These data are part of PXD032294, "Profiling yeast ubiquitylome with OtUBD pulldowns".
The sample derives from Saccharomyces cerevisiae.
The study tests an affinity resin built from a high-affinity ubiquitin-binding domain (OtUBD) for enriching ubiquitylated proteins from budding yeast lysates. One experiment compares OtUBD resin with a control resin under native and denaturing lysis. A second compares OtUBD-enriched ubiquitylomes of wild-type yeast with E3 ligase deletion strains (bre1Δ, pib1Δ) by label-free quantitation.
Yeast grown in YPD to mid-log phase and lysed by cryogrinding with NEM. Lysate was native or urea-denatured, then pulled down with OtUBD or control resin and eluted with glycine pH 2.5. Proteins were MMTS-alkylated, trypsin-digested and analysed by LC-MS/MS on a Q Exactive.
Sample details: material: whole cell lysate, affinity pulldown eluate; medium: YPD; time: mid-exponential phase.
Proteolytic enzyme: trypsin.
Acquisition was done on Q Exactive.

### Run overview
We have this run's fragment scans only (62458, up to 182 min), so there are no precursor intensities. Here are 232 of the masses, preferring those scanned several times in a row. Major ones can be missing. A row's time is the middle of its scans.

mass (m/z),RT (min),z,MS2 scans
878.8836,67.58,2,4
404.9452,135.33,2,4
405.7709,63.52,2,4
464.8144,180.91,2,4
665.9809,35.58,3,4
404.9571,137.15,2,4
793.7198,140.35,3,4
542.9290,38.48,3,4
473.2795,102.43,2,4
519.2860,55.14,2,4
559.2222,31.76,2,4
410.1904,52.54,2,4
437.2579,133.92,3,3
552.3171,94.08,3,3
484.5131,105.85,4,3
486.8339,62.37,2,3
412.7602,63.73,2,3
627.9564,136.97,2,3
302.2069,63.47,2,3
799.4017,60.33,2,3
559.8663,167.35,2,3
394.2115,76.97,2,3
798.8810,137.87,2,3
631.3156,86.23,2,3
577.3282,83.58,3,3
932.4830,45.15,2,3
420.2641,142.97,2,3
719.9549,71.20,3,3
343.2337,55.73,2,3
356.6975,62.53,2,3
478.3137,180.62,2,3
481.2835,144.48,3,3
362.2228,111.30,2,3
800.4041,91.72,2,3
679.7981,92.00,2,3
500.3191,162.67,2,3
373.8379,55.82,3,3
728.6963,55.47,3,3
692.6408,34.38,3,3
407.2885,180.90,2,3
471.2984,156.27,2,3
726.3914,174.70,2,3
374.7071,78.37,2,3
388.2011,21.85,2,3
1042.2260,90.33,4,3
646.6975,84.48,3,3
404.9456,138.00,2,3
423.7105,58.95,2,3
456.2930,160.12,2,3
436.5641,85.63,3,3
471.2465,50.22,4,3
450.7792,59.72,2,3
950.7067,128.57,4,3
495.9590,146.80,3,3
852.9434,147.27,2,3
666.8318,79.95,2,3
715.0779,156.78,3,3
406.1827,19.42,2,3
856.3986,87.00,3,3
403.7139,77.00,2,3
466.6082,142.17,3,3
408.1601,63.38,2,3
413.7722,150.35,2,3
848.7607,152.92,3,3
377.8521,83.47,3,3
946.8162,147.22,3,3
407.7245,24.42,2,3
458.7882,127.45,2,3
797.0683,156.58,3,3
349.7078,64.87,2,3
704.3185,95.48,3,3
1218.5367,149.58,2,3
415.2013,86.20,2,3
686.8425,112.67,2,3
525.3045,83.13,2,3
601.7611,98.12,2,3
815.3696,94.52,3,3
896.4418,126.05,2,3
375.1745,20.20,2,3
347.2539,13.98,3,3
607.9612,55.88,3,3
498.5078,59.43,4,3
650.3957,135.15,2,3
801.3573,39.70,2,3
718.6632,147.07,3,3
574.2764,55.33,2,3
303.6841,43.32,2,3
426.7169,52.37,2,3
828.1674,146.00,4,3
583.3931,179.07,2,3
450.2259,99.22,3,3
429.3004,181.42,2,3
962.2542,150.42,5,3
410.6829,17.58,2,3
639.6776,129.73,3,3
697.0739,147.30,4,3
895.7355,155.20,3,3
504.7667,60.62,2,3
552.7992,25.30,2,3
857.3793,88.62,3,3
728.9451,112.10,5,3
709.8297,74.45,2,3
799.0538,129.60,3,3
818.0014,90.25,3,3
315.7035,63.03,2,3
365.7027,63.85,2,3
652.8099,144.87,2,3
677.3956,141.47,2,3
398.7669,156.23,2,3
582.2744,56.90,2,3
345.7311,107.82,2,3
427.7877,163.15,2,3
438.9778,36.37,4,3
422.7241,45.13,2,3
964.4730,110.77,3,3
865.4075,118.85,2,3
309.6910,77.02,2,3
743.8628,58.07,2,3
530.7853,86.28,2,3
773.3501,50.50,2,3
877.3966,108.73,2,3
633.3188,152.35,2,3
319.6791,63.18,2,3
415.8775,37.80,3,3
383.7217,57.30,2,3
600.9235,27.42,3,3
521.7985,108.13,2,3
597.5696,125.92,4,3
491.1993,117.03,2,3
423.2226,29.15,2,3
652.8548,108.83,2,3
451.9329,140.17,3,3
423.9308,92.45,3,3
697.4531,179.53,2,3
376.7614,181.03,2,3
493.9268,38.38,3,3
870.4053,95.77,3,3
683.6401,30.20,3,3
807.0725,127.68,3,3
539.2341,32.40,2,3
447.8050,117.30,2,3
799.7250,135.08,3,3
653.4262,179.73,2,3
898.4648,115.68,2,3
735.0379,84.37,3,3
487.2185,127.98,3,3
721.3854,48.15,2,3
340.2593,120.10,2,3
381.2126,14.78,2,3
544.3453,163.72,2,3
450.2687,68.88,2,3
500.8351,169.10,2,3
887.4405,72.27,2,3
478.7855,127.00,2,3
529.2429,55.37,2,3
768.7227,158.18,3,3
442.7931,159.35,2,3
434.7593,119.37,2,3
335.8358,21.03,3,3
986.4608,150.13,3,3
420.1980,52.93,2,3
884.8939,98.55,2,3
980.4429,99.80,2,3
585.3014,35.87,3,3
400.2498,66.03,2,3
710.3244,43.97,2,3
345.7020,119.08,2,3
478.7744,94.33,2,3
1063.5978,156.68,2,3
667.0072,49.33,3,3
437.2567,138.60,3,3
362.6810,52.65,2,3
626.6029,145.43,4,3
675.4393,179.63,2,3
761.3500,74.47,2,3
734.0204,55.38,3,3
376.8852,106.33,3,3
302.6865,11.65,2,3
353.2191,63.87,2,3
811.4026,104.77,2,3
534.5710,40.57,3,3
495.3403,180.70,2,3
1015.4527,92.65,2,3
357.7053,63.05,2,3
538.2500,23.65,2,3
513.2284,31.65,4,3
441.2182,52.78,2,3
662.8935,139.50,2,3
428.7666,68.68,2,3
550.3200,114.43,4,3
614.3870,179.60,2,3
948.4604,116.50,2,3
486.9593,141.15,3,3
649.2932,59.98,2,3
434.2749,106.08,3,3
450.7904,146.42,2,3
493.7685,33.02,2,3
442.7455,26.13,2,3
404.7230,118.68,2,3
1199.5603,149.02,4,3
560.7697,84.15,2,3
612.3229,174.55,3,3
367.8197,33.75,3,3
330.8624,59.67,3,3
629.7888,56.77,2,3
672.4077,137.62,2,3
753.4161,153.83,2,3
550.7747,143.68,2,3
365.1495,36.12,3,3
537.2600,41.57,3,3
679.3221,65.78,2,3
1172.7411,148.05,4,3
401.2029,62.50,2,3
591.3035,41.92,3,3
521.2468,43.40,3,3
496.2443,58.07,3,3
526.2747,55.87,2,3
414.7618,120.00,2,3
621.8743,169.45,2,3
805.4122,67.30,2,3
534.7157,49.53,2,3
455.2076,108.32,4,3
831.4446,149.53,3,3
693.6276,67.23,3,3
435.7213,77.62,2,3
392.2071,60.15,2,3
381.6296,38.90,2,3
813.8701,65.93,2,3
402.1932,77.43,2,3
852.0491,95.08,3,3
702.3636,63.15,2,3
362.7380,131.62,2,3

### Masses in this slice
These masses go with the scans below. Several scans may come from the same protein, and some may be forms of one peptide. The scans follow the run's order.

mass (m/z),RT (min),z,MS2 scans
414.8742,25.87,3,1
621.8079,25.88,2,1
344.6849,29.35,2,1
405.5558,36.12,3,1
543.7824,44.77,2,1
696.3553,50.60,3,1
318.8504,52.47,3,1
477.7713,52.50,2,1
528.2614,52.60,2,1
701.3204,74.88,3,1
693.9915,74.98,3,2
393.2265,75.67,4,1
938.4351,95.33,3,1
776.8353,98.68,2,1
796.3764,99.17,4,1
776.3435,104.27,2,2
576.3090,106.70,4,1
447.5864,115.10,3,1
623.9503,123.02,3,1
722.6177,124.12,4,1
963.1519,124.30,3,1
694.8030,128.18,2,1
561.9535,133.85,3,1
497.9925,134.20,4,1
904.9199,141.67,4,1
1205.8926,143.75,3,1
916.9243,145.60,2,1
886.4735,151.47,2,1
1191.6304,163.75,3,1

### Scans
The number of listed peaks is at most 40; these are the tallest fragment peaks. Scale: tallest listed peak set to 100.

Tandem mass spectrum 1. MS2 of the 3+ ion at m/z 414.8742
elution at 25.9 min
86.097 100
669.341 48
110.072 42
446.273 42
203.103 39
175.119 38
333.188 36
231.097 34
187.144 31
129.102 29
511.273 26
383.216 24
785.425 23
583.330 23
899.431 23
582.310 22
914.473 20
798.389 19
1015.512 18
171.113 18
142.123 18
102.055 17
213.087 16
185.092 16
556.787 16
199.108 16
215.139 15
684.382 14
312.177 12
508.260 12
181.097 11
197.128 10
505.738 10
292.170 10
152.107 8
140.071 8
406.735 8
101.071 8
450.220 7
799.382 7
Annotation: 86.097 = imm. L/I; 101.071 = imm. Q; 102.055 = imm. E; 110.072 = imm. H; 175.119 = y1; 187.144 = a2; 197.128 = b2-H2O; 203.103 = internal-TE-CO; 213.087 = internal-TE-H2O; 215.139 = b2; 231.097 = internal-TE; 312.177 = y2; 383.216 = y3; 450.220 = y8++; 505.738 = y9-H2O++; 511.273 = y4; 582.310 = y5; 669.341 = y6; 798.389 = y7; 899.431 = y8
Best hit: LTETESAQAHR (0.99)
Likely interfering peptide: KPTETTHLSAR [z=3] - 333.188 = y3; 446.273 = y4; 583.330 = y5; 684.382 = y6; 785.425 = y7; 914.473 = y8; 1015.512 = y9

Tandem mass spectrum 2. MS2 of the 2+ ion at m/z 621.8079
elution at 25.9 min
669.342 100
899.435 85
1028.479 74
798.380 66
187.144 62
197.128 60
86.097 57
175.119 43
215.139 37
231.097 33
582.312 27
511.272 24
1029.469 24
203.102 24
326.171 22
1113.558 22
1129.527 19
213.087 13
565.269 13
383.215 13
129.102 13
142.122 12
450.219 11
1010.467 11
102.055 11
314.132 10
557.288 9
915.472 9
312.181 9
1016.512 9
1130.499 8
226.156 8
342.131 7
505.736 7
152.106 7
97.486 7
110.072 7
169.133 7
Same neutral mass as scan 1, in a different charge state and at about the same time. The peaks in common include that scan's y2, y3, y4, y5, y6, y7, y8 and y8++.
Annotation: 86.097 = imm. L/I; 102.055 = imm. E; 110.072 = imm. H; 175.119 = y1; 187.144 = a2; 197.128 = b2-H2O; 203.102 = internal-TE-CO; 213.087 = internal-TE-H2O; 215.139 = b2; 231.097 = internal-TE; 312.181 = y2; 326.171 = b3-H2O; 383.215 = y3; 450.219 = y8++; 505.736 = y9-H2O++; 511.272 = y4; 565.269 = y10++; 582.312 = y5; 669.342 = y6; 798.380 = y7; 899.435 = y8; 1010.467 = y9-H2O; 1028.479 = y9; 1129.527 = y10
Best hit: LTETESAQAHR (0.99)

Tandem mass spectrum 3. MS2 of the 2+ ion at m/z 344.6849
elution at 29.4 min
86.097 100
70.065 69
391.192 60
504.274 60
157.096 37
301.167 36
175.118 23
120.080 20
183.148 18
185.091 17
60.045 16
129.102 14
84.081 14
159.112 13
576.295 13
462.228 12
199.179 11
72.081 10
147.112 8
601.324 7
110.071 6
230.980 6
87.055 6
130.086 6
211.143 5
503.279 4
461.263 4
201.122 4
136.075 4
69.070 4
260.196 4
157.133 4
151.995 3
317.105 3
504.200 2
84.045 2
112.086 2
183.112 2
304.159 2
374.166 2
Annotation: 60.045 = imm. S; 72.081 = imm. V; 84.081 = imm. K-NH3; 87.055 = imm. N; 129.102 = y1-H2O; 130.086 = y1-NH3; 147.112 = y1; 157.096 = a2; 185.091 = b2; 504.274 = y5
Best hit: [+42.0106]-AANSVGK (0.70) / something unlisted (0.30)

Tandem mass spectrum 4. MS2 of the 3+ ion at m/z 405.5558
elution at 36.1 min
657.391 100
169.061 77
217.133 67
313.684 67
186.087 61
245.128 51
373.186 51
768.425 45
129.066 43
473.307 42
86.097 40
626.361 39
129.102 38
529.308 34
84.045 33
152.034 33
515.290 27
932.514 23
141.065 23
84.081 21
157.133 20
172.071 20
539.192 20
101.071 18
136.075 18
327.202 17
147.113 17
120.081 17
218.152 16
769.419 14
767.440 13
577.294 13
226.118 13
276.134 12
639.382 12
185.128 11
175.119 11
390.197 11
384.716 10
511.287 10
Annotation: 84.045 = imm. Q-NH3; 84.081 = imm. K-NH3; 101.071 = imm. Q; 120.081 = imm. F; 129.102 = y1-H2O; 147.113 = y1; 169.061 = b2-NH3; 186.087 = b2; 327.202 = internal-PTK; 373.186 = internal-QPF; 384.716 = y7-NH3++; 473.307 = y4; 511.287 = internal-PSPTK; 515.290 = y9++; 639.382 = y6-H2O; 657.391 = y6; 767.440 = y7-H2O; 768.425 = y7-NH3; 932.514 = y8
Best hit: GQPFQPSPTKK (0.99)

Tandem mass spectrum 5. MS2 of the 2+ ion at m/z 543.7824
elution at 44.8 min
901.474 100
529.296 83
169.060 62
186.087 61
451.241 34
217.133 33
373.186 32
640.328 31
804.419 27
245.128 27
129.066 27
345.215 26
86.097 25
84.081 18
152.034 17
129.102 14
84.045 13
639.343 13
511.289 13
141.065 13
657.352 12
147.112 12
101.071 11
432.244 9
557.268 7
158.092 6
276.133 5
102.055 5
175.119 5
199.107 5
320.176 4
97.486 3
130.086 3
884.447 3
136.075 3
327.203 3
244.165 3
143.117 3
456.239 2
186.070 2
Relative to scan 4, the neutral mass is about 128.10 Da lighter. Recurring here: that scan's b2 and y1. Moved by the same mass, divided by the ion's charge: scan 4's y4 to 345.215 (y3 here), y6 to 529.296 (y5 here), y8 to 804.419 (y7 here), y9++ to 451.241 (y8++ here).
Annotation: 84.045 = imm. Q-NH3; 84.081 = imm. K-NH3; 101.071 = imm. Q; 129.102 = y1-H2O; 130.086 = y1-NH3; 147.112 = y1; 158.092 = a2; 169.060 = b2-NH3; 186.087 = b2; 199.107 = internal-PT; 217.133 = internal-PF-CO; 245.128 = internal-PF; 276.133 = internal-FQ; 320.176 = y6-H2O++; 327.203 = y3-H2O; 345.215 = y3; 373.186 = internal-QPF; 432.244 = y4; 451.241 = y8++; 511.289 = y5-H2O; 529.296 = y5; 557.268 = internal-PFQPS; 639.343 = y6-H2O; 640.328 = y6-NH3; 657.352 = y6; 804.419 = y7; 884.447 = y8-NH3; 901.474 = y8
Best hit: GQPFQPSPTK (0.99)

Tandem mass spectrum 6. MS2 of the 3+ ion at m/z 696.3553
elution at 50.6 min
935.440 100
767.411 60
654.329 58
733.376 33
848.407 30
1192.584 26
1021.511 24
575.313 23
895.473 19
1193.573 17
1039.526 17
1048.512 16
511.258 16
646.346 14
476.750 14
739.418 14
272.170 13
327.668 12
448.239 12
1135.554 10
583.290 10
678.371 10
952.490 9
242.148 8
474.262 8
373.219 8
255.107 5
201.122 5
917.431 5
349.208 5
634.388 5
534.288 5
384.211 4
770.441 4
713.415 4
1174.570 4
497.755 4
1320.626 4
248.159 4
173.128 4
Annotation: 173.128 = internal-SI-CO; 201.122 = internal-SI; 242.148 = internal-IQ; 272.170 = y2; 327.668 = b6++; 373.219 = y3; 384.211 = b7++; 448.239 = b8++; 474.262 = y4; 476.750 = b9++; 511.258 = b10-H2O++; 575.313 = y5; 583.290 = b5; 646.346 = y6; 654.329 = b6; 733.376 = y7; 739.418 = a7; 767.411 = b7; 848.407 = y8; 895.473 = b8; 917.431 = y9-H2O; 935.440 = y9; 952.490 = b9; 1021.511 = b10-H2O; 1039.526 = b10; 1048.512 = y10; 1135.554 = y11; 1174.570 = y12-H2O; 1192.584 = y12; 1320.626 = y13
Best hit: RHSTTAIQGSISDSATTTPR (0.99)

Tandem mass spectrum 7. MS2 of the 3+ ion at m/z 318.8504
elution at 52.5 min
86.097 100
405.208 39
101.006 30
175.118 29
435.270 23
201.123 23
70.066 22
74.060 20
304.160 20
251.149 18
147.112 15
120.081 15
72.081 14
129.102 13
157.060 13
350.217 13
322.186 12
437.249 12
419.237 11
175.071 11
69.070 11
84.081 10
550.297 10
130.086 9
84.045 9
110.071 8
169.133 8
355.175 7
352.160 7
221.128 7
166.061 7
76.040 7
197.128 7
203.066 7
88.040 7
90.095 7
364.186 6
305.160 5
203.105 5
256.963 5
Annotation: 72.081 = imm. V; 74.060 = imm. T; 84.045 = imm. E-H2O; 86.097 = imm. L/I; 110.071 = imm. H; 175.118 = y1; 201.123 = internal-SI; 203.105 = y3++; 251.149 = b2; 304.160 = y2; 350.217 = b3; 405.208 = y3; 419.237 = b4-H2O; 437.249 = b4
Best hit: IHVSITER (0.99)

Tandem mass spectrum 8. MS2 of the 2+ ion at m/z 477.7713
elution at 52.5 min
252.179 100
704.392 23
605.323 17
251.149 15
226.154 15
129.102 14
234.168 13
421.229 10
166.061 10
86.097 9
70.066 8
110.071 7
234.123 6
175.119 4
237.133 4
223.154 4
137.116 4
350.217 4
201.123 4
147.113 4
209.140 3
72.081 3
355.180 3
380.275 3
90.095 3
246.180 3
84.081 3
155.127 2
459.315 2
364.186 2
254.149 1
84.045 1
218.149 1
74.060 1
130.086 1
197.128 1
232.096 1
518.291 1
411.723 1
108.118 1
The same neutral mass as scan 7, at another charge and at about the same time. Recurring here: that scan's b2, b3 and y1.
Annotation: 72.081 = imm. V; 74.060 = imm. T; 84.045 = imm. E-H2O; 86.097 = imm. L/I; 110.071 = imm. H; 175.119 = y1; 223.154 = a2; 251.149 = b2; 350.217 = b3; 421.229 = y7++; 518.291 = y4; 605.323 = y5; 704.392 = y6
Best hit: IHVSITER (0.99)

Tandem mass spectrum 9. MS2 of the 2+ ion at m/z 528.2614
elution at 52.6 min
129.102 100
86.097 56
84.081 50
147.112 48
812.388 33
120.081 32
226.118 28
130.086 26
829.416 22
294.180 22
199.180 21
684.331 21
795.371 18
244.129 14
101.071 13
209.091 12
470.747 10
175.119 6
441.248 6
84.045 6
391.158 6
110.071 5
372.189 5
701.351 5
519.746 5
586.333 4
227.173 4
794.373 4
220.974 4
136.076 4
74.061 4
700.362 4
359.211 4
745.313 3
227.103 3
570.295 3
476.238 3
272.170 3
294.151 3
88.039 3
Annotation: 84.045 = imm. E-H2O; 84.081 = imm. K-NH3; 88.039 = a1; 101.071 = imm. Q; 120.081 = imm. F; 129.102 = y1-H2O; 130.086 = y1-NH3; 147.112 = y1; 226.118 = b2-H2O; 227.103 = b2-NH3; 244.129 = b2; 294.180 = y2; 372.189 = b3; 391.158 = internal-NEF; 441.248 = y3; 470.747 = y7++; 519.746 = precursor-NH3++; 570.295 = y4; 684.331 = y5; 745.313 = b6-NH3; 794.373 = y6-H2O; 795.371 = y6-NH3; 812.388 = y6
Best hit: DKQNEFFK (0.99)

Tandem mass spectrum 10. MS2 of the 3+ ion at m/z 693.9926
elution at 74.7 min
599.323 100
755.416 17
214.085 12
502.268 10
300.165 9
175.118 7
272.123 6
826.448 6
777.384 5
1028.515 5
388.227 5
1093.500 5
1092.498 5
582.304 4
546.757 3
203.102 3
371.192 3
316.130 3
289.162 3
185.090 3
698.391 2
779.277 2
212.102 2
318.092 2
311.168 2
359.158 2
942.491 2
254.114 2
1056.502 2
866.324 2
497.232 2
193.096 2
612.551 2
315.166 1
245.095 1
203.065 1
Annotation: 175.118 = y1; 185.090 = b2-H2O; 203.065 = internal-SD; 203.102 = b2; 212.102 = internal-PN; 272.123 = b3-H2O; 289.162 = y2; 300.165 = y5++; 311.168 = internal-VPN; 318.092 = internal-SDD; 371.192 = b4-H2O; 388.227 = y3; 502.268 = y4; 599.323 = y5; 698.391 = y6; 755.416 = y7; 826.448 = y8; 1056.502 = y10
Best hit: TTSVSGPSGYSDDAGVPNVNR (0.99)

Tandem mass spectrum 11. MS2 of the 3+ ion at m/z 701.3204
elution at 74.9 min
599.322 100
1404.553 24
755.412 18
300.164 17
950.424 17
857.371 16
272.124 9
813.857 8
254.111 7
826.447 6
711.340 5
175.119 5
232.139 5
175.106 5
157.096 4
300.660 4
Annotation: 157.096 = internal-GV; 175.106 = a2; 175.119 = y1; 272.124 = b3-H2O; 300.164 = y5++; 599.322 = y5; 755.412 = y7; 813.857 = y16++; 826.447 = y8; 857.371 = y17++; 950.424 = y19++; 1404.553 = b15
Best hit: TTSVSGPSGYSDDAGVPNVNR + a sodium ion in place of a proton (+21.982 Da) (site open) (0.40) / something unlisted (0.60)

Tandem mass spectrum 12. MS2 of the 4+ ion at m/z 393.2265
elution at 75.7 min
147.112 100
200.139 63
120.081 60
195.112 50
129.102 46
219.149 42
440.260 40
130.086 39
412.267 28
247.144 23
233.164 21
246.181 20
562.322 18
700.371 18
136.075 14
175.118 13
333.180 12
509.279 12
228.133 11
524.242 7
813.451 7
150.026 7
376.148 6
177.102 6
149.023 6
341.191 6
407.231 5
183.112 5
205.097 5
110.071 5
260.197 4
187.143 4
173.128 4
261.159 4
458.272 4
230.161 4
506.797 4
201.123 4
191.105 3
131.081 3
Annotation: 110.071 = imm. H; 120.081 = imm. F; 129.102 = y1-H2O; 130.086 = y1-NH3; 147.112 = y1; 341.191 = b3; 407.231 = y8++; 412.267 = a4; 440.260 = b4; 509.279 = y10++; 700.371 = y7; 813.451 = y8
Best hit: RPSVIGFLSGHKGSK (0.90)

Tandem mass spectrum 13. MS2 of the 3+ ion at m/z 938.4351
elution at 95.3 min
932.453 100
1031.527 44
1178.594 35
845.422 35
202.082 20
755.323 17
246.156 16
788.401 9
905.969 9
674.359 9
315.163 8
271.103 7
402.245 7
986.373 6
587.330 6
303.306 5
Annotation: 202.082 = b2; 246.156 = y2; 315.163 = b3; 402.245 = y4; 587.330 = y6; 674.359 = y7; 755.323 = b8-NH3; 788.401 = y8; 845.422 = y9; 932.453 = y10; 1031.527 = y11; 1178.594 = y12
Best hit: NSISNANAMN[+0.9840]GSISNSAFVSGNSGQGVAR at M+1 (0.65) / NSISNANAMNGSISN[+0.9840]SAFVSGNSGQGVAR at M+1 (0.10) / NSISNAN[+0.9840]AMNGSISNSAFVSGNSGQGVAR at M+1 (0.05) / something unlisted (0.20)

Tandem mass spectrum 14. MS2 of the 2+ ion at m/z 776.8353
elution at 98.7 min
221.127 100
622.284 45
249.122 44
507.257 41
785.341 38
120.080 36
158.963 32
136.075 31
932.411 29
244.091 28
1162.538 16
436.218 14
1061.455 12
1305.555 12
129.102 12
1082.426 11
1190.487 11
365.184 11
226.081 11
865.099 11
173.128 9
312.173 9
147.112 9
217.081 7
Annotation: 120.080 = imm. F; 129.102 = y1-H2O; 136.075 = imm. Y; 147.112 = y1; 221.127 = a2; 226.081 = internal-NE-H2O; 244.091 = internal-NE; 249.122 = b2; 365.184 = y3; 436.218 = y4; 507.257 = y5; 622.284 = y6; 785.341 = y7; 932.411 = y8; 1061.455 = y9; 1190.487 = y10
Best hit: TFNEEFYN[+0.9840]AASMK (0.99)

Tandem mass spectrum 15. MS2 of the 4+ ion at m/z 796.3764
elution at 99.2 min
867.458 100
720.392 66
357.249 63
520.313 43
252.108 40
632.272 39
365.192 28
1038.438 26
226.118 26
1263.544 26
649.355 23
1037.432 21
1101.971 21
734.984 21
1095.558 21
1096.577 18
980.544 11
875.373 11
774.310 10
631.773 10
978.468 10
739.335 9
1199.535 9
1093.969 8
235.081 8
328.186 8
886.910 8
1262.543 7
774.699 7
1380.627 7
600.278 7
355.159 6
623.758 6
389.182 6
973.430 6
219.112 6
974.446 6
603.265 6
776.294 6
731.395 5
Annotation: 219.112 = internal-FA; 235.081 = b2-NH3; 252.108 = b2; 357.249 = y3; 365.192 = b3; 520.313 = y4; 649.355 = y5; 720.392 = y6; 734.984 = b19+++; 867.458 = y7; 886.910 = b15++; 980.544 = y8; 1095.558 = y9; 1101.971 = b19++
Best hit: NHLHMSSHQLKNEESGEEDIFAEYPIK (0.90)

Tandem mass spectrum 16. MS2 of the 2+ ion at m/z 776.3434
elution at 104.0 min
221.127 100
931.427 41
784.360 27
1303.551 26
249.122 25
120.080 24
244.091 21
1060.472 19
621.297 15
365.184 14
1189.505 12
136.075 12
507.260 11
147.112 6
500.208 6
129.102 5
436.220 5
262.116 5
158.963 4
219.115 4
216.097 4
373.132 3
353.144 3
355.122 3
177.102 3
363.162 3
Relative to scan 14, the neutral mass is about 0.98 Da lighter. Shared peaks include that scan's b2, y1, y3, y4 and y5. Moved by the same mass: scan 14's y6 to 621.297, y7 to 784.360, y8 to 931.427, y9 to 1060.472, y10 to 1189.505.
Annotation: 120.080 = imm. F; 129.102 = y1-H2O; 136.075 = imm. Y; 147.112 = y1; 216.097 = internal-NE-CO; 221.127 = a2; 244.091 = internal-NE; 249.122 = b2; 262.116 = internal-FN; 355.122 = internal-NEE-H2O; 363.162 = b3; 365.184 = y3; 373.132 = internal-NEE; 436.220 = y4; 507.260 = y5; 621.297 = y6; 784.360 = y7; 931.427 = y8; 1060.472 = y9; 1189.505 = y10; 1303.551 = y11
Best hit: TFNEEFYNAASMK (0.99)

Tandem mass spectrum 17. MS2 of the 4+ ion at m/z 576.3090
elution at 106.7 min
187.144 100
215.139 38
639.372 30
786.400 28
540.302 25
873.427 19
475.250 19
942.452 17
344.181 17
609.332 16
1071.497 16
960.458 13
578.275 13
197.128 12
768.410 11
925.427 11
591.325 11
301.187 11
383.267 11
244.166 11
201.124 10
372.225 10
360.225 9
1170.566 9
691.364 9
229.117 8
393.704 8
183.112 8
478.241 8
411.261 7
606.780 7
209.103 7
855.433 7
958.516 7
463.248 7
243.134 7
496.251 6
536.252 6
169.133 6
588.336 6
Annotation: 209.103 = b2; 463.248 = y4; 478.241 = b5-H2O; 496.251 = b5; 578.275 = y5; 591.325 = b6-H2O; 609.332 = b6; 691.364 = y6; 958.516 = y9
Best hit: HALSSLLGGANVHSPAVLN[+0.9840]NTTK (0.85) / HALSSLLGGANVHSPAVLNN[+0.9840]TTK (0.05)

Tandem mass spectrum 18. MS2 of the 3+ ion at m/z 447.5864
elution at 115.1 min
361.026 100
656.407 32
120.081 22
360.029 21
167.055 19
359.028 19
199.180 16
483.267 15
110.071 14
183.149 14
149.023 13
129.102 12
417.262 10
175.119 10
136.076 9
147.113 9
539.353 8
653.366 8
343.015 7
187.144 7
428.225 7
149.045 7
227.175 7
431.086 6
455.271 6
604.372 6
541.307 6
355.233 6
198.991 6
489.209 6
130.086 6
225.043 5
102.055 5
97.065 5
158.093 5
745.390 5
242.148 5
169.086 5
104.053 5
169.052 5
Annotation: 110.071 = imm. H; 120.081 = imm. F; 129.102 = y1-H2O; 130.086 = y1-NH3; 147.113 = y1; 428.225 = y4; 455.271 = a4; 483.267 = b4; 541.307 = y5; 653.366 = b6; 745.390 = y7
Best hit: [+43.0058]-RPSVIGFLSGHK (0.65) / something unlisted (0.35)

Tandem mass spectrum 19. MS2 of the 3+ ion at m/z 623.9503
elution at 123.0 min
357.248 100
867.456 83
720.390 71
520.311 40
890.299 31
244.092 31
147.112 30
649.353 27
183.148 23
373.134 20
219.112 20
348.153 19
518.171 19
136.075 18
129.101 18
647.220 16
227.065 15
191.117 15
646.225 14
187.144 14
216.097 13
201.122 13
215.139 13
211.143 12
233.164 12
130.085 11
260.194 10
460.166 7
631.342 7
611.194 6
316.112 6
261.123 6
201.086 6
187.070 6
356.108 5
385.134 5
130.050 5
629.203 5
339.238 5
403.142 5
Compared with scan 15, this peptide measures about 1312.65 Da lighter. Recurring here: scan 15's y3, y4, y5, y6 and y7.
Annotation: 129.101 = y1-H2O; 130.085 = y1-NH3; 136.075 = imm. Y; 147.112 = y1; 183.148 = internal-PI-CO; 187.070 = internal-GE; 191.117 = internal-FA-CO; 201.086 = internal-AE; 211.143 = internal-PI; 216.097 = a2; 219.112 = internal-FA; 227.065 = b2-NH3; 244.092 = b2; 260.194 = y2; 261.123 = internal-YP; 316.112 = internal-GEE; 339.238 = y3-H2O; 348.153 = internal-FAE; 356.108 = b3-NH3; 357.248 = y3; 373.134 = b3; 403.142 = internal-EESG; 460.166 = b4; 520.311 = y4; 629.203 = b6-NH3; 631.342 = y5-H2O; 646.225 = b6; 649.353 = y5; 720.390 = y6; 867.456 = y7; 890.299 = b8
Best hit: NEESGEEDIFAEYPIK (0.99)

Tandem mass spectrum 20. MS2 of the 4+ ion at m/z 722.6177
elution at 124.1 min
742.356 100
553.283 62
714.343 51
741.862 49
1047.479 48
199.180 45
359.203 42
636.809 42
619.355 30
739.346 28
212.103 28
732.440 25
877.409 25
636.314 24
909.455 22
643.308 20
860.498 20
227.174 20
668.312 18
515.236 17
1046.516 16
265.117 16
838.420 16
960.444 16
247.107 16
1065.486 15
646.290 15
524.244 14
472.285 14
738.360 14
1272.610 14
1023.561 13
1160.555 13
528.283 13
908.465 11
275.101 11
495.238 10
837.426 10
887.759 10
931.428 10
Annotation: 199.180 = a2; 212.103 = internal-PN; 227.174 = b2; 247.107 = internal-YT-H2O; 265.117 = internal-YT; 495.238 = y14+++; 528.283 = internal-PPYGI; 553.283 = y5; 636.809 = y12++; 643.308 = internal-PPYGID; 668.312 = y6; 739.346 = y7; 742.356 = y14++; 838.420 = y8; 887.759 = y25+++; 909.455 = y9; 1046.516 = y10; 1272.610 = y12
Best hit: IIPPYGIDAYTSIPNPEHAVAN[+0.9840]GPSHR (0.90)

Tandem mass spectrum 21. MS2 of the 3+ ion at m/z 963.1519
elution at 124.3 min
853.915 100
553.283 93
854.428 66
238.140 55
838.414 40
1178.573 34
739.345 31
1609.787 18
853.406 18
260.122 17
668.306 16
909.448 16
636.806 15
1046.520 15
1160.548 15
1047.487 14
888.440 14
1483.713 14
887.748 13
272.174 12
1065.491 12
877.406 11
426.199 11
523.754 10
The same neutral mass as scan 20, at another charge and at about the same time. Shared peaks include that scan's y5, y6, y7, y8, y9, y10 and y12++.
Annotation: 523.754 = y10++; 553.283 = y5; 636.806 = y12++; 668.306 = y6; 739.345 = y7; 838.414 = y8; 909.448 = y9; 1046.520 = y10; 1483.713 = y14
Best hit: IIPPYGIDAYTSIPNPEHAVAN[+0.9840]GPSHR (0.90)

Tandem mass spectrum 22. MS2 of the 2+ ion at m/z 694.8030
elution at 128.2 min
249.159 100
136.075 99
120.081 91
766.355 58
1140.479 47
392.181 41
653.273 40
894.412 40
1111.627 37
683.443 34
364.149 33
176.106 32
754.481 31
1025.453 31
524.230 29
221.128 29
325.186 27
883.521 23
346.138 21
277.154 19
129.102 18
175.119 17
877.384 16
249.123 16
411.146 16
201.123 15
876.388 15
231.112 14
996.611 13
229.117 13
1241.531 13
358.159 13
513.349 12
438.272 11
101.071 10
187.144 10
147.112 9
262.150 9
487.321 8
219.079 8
Annotation: 101.071 = imm. Q; 120.081 = imm. F; 175.119 = y1; 221.128 = a2; 231.112 = b2-H2O; 249.123 = b2; 262.150 = y2; 346.138 = b3-H2O; 364.149 = b3; 411.146 = y3; 524.230 = y4; 653.273 = y5; 766.355 = y6; 877.384 = y7-NH3; 894.412 = y7; 1025.453 = y8; 1140.479 = y9; 1241.531 = y10
Best hit: FTDMQLELC[+45.9877]SR (0.99)

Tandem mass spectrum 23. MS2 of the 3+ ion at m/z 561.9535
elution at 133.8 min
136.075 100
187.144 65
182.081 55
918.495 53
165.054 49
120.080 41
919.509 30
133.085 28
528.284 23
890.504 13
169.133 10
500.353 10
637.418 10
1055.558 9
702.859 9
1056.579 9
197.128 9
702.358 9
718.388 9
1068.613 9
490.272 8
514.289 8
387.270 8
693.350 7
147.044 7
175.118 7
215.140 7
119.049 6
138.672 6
Annotation: 120.080 = imm. F; 136.075 = imm. Y; 182.081 = y1; 490.272 = b4; 528.284 = b9++; 693.350 = b12-H2O++; 702.358 = b12++; 702.859 = b12++ M+1; 718.388 = b6; 890.504 = a8; 918.495 = b8; 1055.558 = b9
Best hit: RGLYLDSLHFSNVY (0.90)

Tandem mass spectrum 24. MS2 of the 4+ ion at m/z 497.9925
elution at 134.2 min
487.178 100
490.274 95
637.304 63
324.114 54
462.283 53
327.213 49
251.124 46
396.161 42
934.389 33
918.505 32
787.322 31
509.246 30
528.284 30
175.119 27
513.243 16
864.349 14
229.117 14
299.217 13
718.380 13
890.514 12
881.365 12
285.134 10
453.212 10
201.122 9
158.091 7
Compared with scan 23, this peptide measures about 305.10 Da heavier. The peaks in common include scan 23's b4, b6, b8 and b9++. Shifted by that mass: that scan's y1 to 487.178 (y3 here).
Annotation: 158.091 = y1-NH3; 175.119 = y1; 201.122 = internal-SL; 229.117 = internal-LD; 285.134 = internal-HF; 299.217 = a3; 324.114 = y2; 327.213 = b3; 453.212 = internal-DSLH; 462.283 = a4; 487.178 = y3; 490.274 = b4; 528.284 = b9++; 718.380 = b6; 787.322 = y6; 918.505 = b8; 934.389 = y7
Best hit: RGLYLDSLHFSNVYC[+45.9877]R (0.99)

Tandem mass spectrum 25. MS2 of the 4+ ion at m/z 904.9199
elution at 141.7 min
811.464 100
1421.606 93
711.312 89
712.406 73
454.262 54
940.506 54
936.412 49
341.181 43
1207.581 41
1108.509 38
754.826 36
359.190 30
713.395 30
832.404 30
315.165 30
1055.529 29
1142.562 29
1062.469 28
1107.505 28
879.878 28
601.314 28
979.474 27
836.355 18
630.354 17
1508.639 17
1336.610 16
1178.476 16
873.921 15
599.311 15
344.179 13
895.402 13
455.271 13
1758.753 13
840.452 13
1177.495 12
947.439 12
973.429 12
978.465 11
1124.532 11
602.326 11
Annotation: 341.181 = y3-NH3; 599.311 = b5; 630.354 = y6; 711.312 = y13++; 712.406 = b6; 754.826 = y14++; 811.464 = b7; 832.404 = y8; 836.355 = y15++; 879.878 = y16++; 936.412 = y17++; 940.506 = b8; 947.439 = y9; 1055.529 = b9; 1062.469 = y10; 1107.505 = y20++; 1142.562 = b10; 1177.495 = y11; 1421.606 = y13; 1508.639 = y14; 1758.753 = y16
Best hit: ALREEIVEN[+0.9840]SFNDNLLSYSPFDDDSDSKGNPK (0.40) / something unlisted (0.60)

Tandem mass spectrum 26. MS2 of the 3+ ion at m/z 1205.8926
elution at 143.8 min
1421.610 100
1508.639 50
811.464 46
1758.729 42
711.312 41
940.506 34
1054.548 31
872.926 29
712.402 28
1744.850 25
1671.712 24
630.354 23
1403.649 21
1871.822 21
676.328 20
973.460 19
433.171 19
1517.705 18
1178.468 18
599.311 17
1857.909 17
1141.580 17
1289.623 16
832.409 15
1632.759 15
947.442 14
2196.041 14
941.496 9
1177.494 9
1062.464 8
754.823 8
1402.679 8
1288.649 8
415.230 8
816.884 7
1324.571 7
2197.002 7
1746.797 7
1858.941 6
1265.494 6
Annotation: 415.230 = y4; 599.311 = b5; 630.354 = y6; 711.312 = y13++; 712.402 = b6; 754.823 = y14++; 811.464 = b7; 832.409 = y8; 872.926 = b15++; 940.506 = b8; 947.442 = y9; 1054.548 = b9; 1062.464 = y10; 1141.580 = b10; 1177.494 = y11; 1288.649 = b11; 1324.571 = y12; 1402.679 = b12; 1421.610 = y13; 1508.639 = y14; 1517.705 = b13; 1671.712 = y15; 1744.850 = b15; 1758.729 = y16; 1857.909 = b16; 1871.822 = y17
Best hit: ALREEIVENSFNDNLLSYSPFDDDSDSKGNPK (0.99)

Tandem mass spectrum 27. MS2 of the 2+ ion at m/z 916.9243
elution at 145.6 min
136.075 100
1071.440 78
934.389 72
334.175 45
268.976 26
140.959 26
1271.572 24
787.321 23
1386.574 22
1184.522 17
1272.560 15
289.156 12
Compared with scan 24, this peptide measures about 156.11 Da lighter. Recurring here: scan 24's y6 and y7. Shifted by that mass: scan 24's b4 to 334.175 (b3 here).
Annotation: 136.075 = imm. Y; 334.175 = b3; 787.321 = y6; 934.389 = y7; 1071.440 = y8; 1184.522 = y9; 1271.572 = y10; 1386.574 = y11
Best hit: GLYLDSLHFSNVYC[+45.9877]R (0.99)

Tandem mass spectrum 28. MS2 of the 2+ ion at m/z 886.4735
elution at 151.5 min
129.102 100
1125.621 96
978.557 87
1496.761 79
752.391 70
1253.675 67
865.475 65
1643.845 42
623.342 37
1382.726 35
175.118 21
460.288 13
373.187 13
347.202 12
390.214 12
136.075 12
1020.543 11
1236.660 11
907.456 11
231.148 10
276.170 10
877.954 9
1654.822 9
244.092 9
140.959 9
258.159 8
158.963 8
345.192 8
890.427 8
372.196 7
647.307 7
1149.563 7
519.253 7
Annotation: 136.075 = imm. Y; 175.118 = y1; 244.092 = internal-NE; 258.159 = b2-H2O; 276.170 = b2; 347.202 = y3; 372.196 = b3-H2O; 373.187 = b3-NH3; 390.214 = b3; 460.288 = y4; 519.253 = b4; 623.342 = y5; 647.307 = b5; 752.391 = y6; 865.475 = y7; 877.954 = precursor-NH3++; 890.427 = b7-NH3; 907.456 = b7; 978.557 = y8; 1020.543 = b8; 1125.621 = y9; 1236.660 = y10-NH3; 1253.675 = y10; 1382.726 = y11; 1496.761 = y12; 1643.845 = y13
Best hit: KFNEQFLIEYLTAR (0.99)

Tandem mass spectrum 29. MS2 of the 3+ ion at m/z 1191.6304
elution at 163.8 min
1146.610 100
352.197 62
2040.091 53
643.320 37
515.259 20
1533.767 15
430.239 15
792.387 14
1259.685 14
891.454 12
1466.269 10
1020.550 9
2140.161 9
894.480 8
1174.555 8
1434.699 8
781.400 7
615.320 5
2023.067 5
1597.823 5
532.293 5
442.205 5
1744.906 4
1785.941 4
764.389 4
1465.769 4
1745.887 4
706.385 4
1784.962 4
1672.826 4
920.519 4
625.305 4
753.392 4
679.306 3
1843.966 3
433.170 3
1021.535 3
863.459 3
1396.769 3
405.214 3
Annotation: 352.197 = b3; 405.214 = internal-LYQ; 430.239 = y4; 433.170 = internal-PGDY; 515.259 = b4; 615.320 = a5; 625.305 = b5-H2O; 643.320 = b5; 679.306 = internal-PGDYVF; 706.385 = y6; 920.519 = y8; 1020.550 = y18++; 1146.610 = y10; 1174.555 = b10; 1259.685 = y11; 1396.769 = y12; 1434.699 = b12; 1465.769 = y26++; 1466.269 = y26++ M+1; 1533.767 = b13; 1597.823 = y14; 1744.906 = y15; 1843.966 = y16; 2023.067 = y18-NH3; 2040.091 = y18
Best hit: THLYQPGDYVFLVPVVFSNHIPETIYLPSAR (0.90)

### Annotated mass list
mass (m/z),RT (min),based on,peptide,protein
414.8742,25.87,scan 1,LTETESAQAHR,ECM21
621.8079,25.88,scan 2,LTETESAQAHR,ECM21
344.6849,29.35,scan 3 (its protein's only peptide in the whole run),[+42.0106]-AANSVGK (uncertain),"VAM7, if the peptide is right (rests on one peptide)"
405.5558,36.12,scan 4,GQPFQPSPTKK,ECM21
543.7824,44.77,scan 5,GQPFQPSPTK,ECM21
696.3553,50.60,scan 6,RHSTTAIQGSISDSATTTPR,ECM21
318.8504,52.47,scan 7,IHVSITER,ECM21
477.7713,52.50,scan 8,IHVSITER,ECM21
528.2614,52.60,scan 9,DKQNEFFK,ECM21
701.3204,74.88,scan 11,"TTSVSGPSGYSDDAGVPNVNR plus a sodium ion in place of a proton (+21.982 Da), site not determined (only a guess)","ECM21, if the peptide is right"
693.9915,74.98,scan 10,TTSVSGPSGYSDDAGVPNVNR,ECM21
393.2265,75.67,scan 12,RPSVIGFLSGHKGSK,ECM21
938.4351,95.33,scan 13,NSISNANAMN[+0.9840]GSISNSAFVSGNSGQGVAR at M+1 (uncertain),ECM21
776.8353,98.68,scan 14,TFNEEFYN[+0.9840]AASMK,ECM21
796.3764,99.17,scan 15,NHLHMSSHQLKNEESGEEDIFAEYPIK,ECM21
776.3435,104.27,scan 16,TFNEEFYNAASMK,ECM21
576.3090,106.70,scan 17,HALSSLLGGANVHSPAVLN[+0.9840]NTTK (site uncertain),ECM21
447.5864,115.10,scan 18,[+43.0058]-RPSVIGFLSGHK (uncertain),"ECM21, if the peptide is right"
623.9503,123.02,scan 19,NEESGEEDIFAEYPIK,ECM21
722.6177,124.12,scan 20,IIPPYGIDAYTSIPNPEHAVAN[+0.9840]GPSHR,ECM21
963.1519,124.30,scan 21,IIPPYGIDAYTSIPNPEHAVAN[+0.9840]GPSHR,ECM21
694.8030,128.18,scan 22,FTDMQLELC[+45.9877]SR,ECM21
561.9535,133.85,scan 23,RGLYLDSLHFSNVY,ECM21
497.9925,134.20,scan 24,RGLYLDSLHFSNVYC[+45.9877]R,ECM21
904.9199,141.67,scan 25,ALREEIVEN[+0.9840]SFNDNLLSYSPFDDDSDSKGNPK (only a guess),"ECM21, if the peptide is right"
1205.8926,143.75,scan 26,ALREEIVENSFNDNLLSYSPFDDDSDSKGNPK,ECM21
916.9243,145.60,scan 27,GLYLDSLHFSNVYC[+45.9877]R,ECM21
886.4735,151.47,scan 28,KFNEQFLIEYLTAR,ECM21
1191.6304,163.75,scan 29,THLYQPGDYVFLVPVVFSNHIPETIYLPSAR,ECM21

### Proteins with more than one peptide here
- Scans 1, 2, 4, 5, 6, 7, 8, 9, 10, 12, 13, 14, 15, 16, 17, 19, 20, 21, 22, 23, 24, 26, 27, 28 and 29: 21 peptides of Protein ECM21 (ECM21, P38167). These scans cover residues 27-37, 52-74, 106-125, 191-204, 338-348, 362-374, 438-468, 514-524, 536-562, 624-631, 685-716, 746-787, 825-840, 958-1007 and 1063-1070 of its 1117 residues. Scans 11, 18 and 25 may belong here too.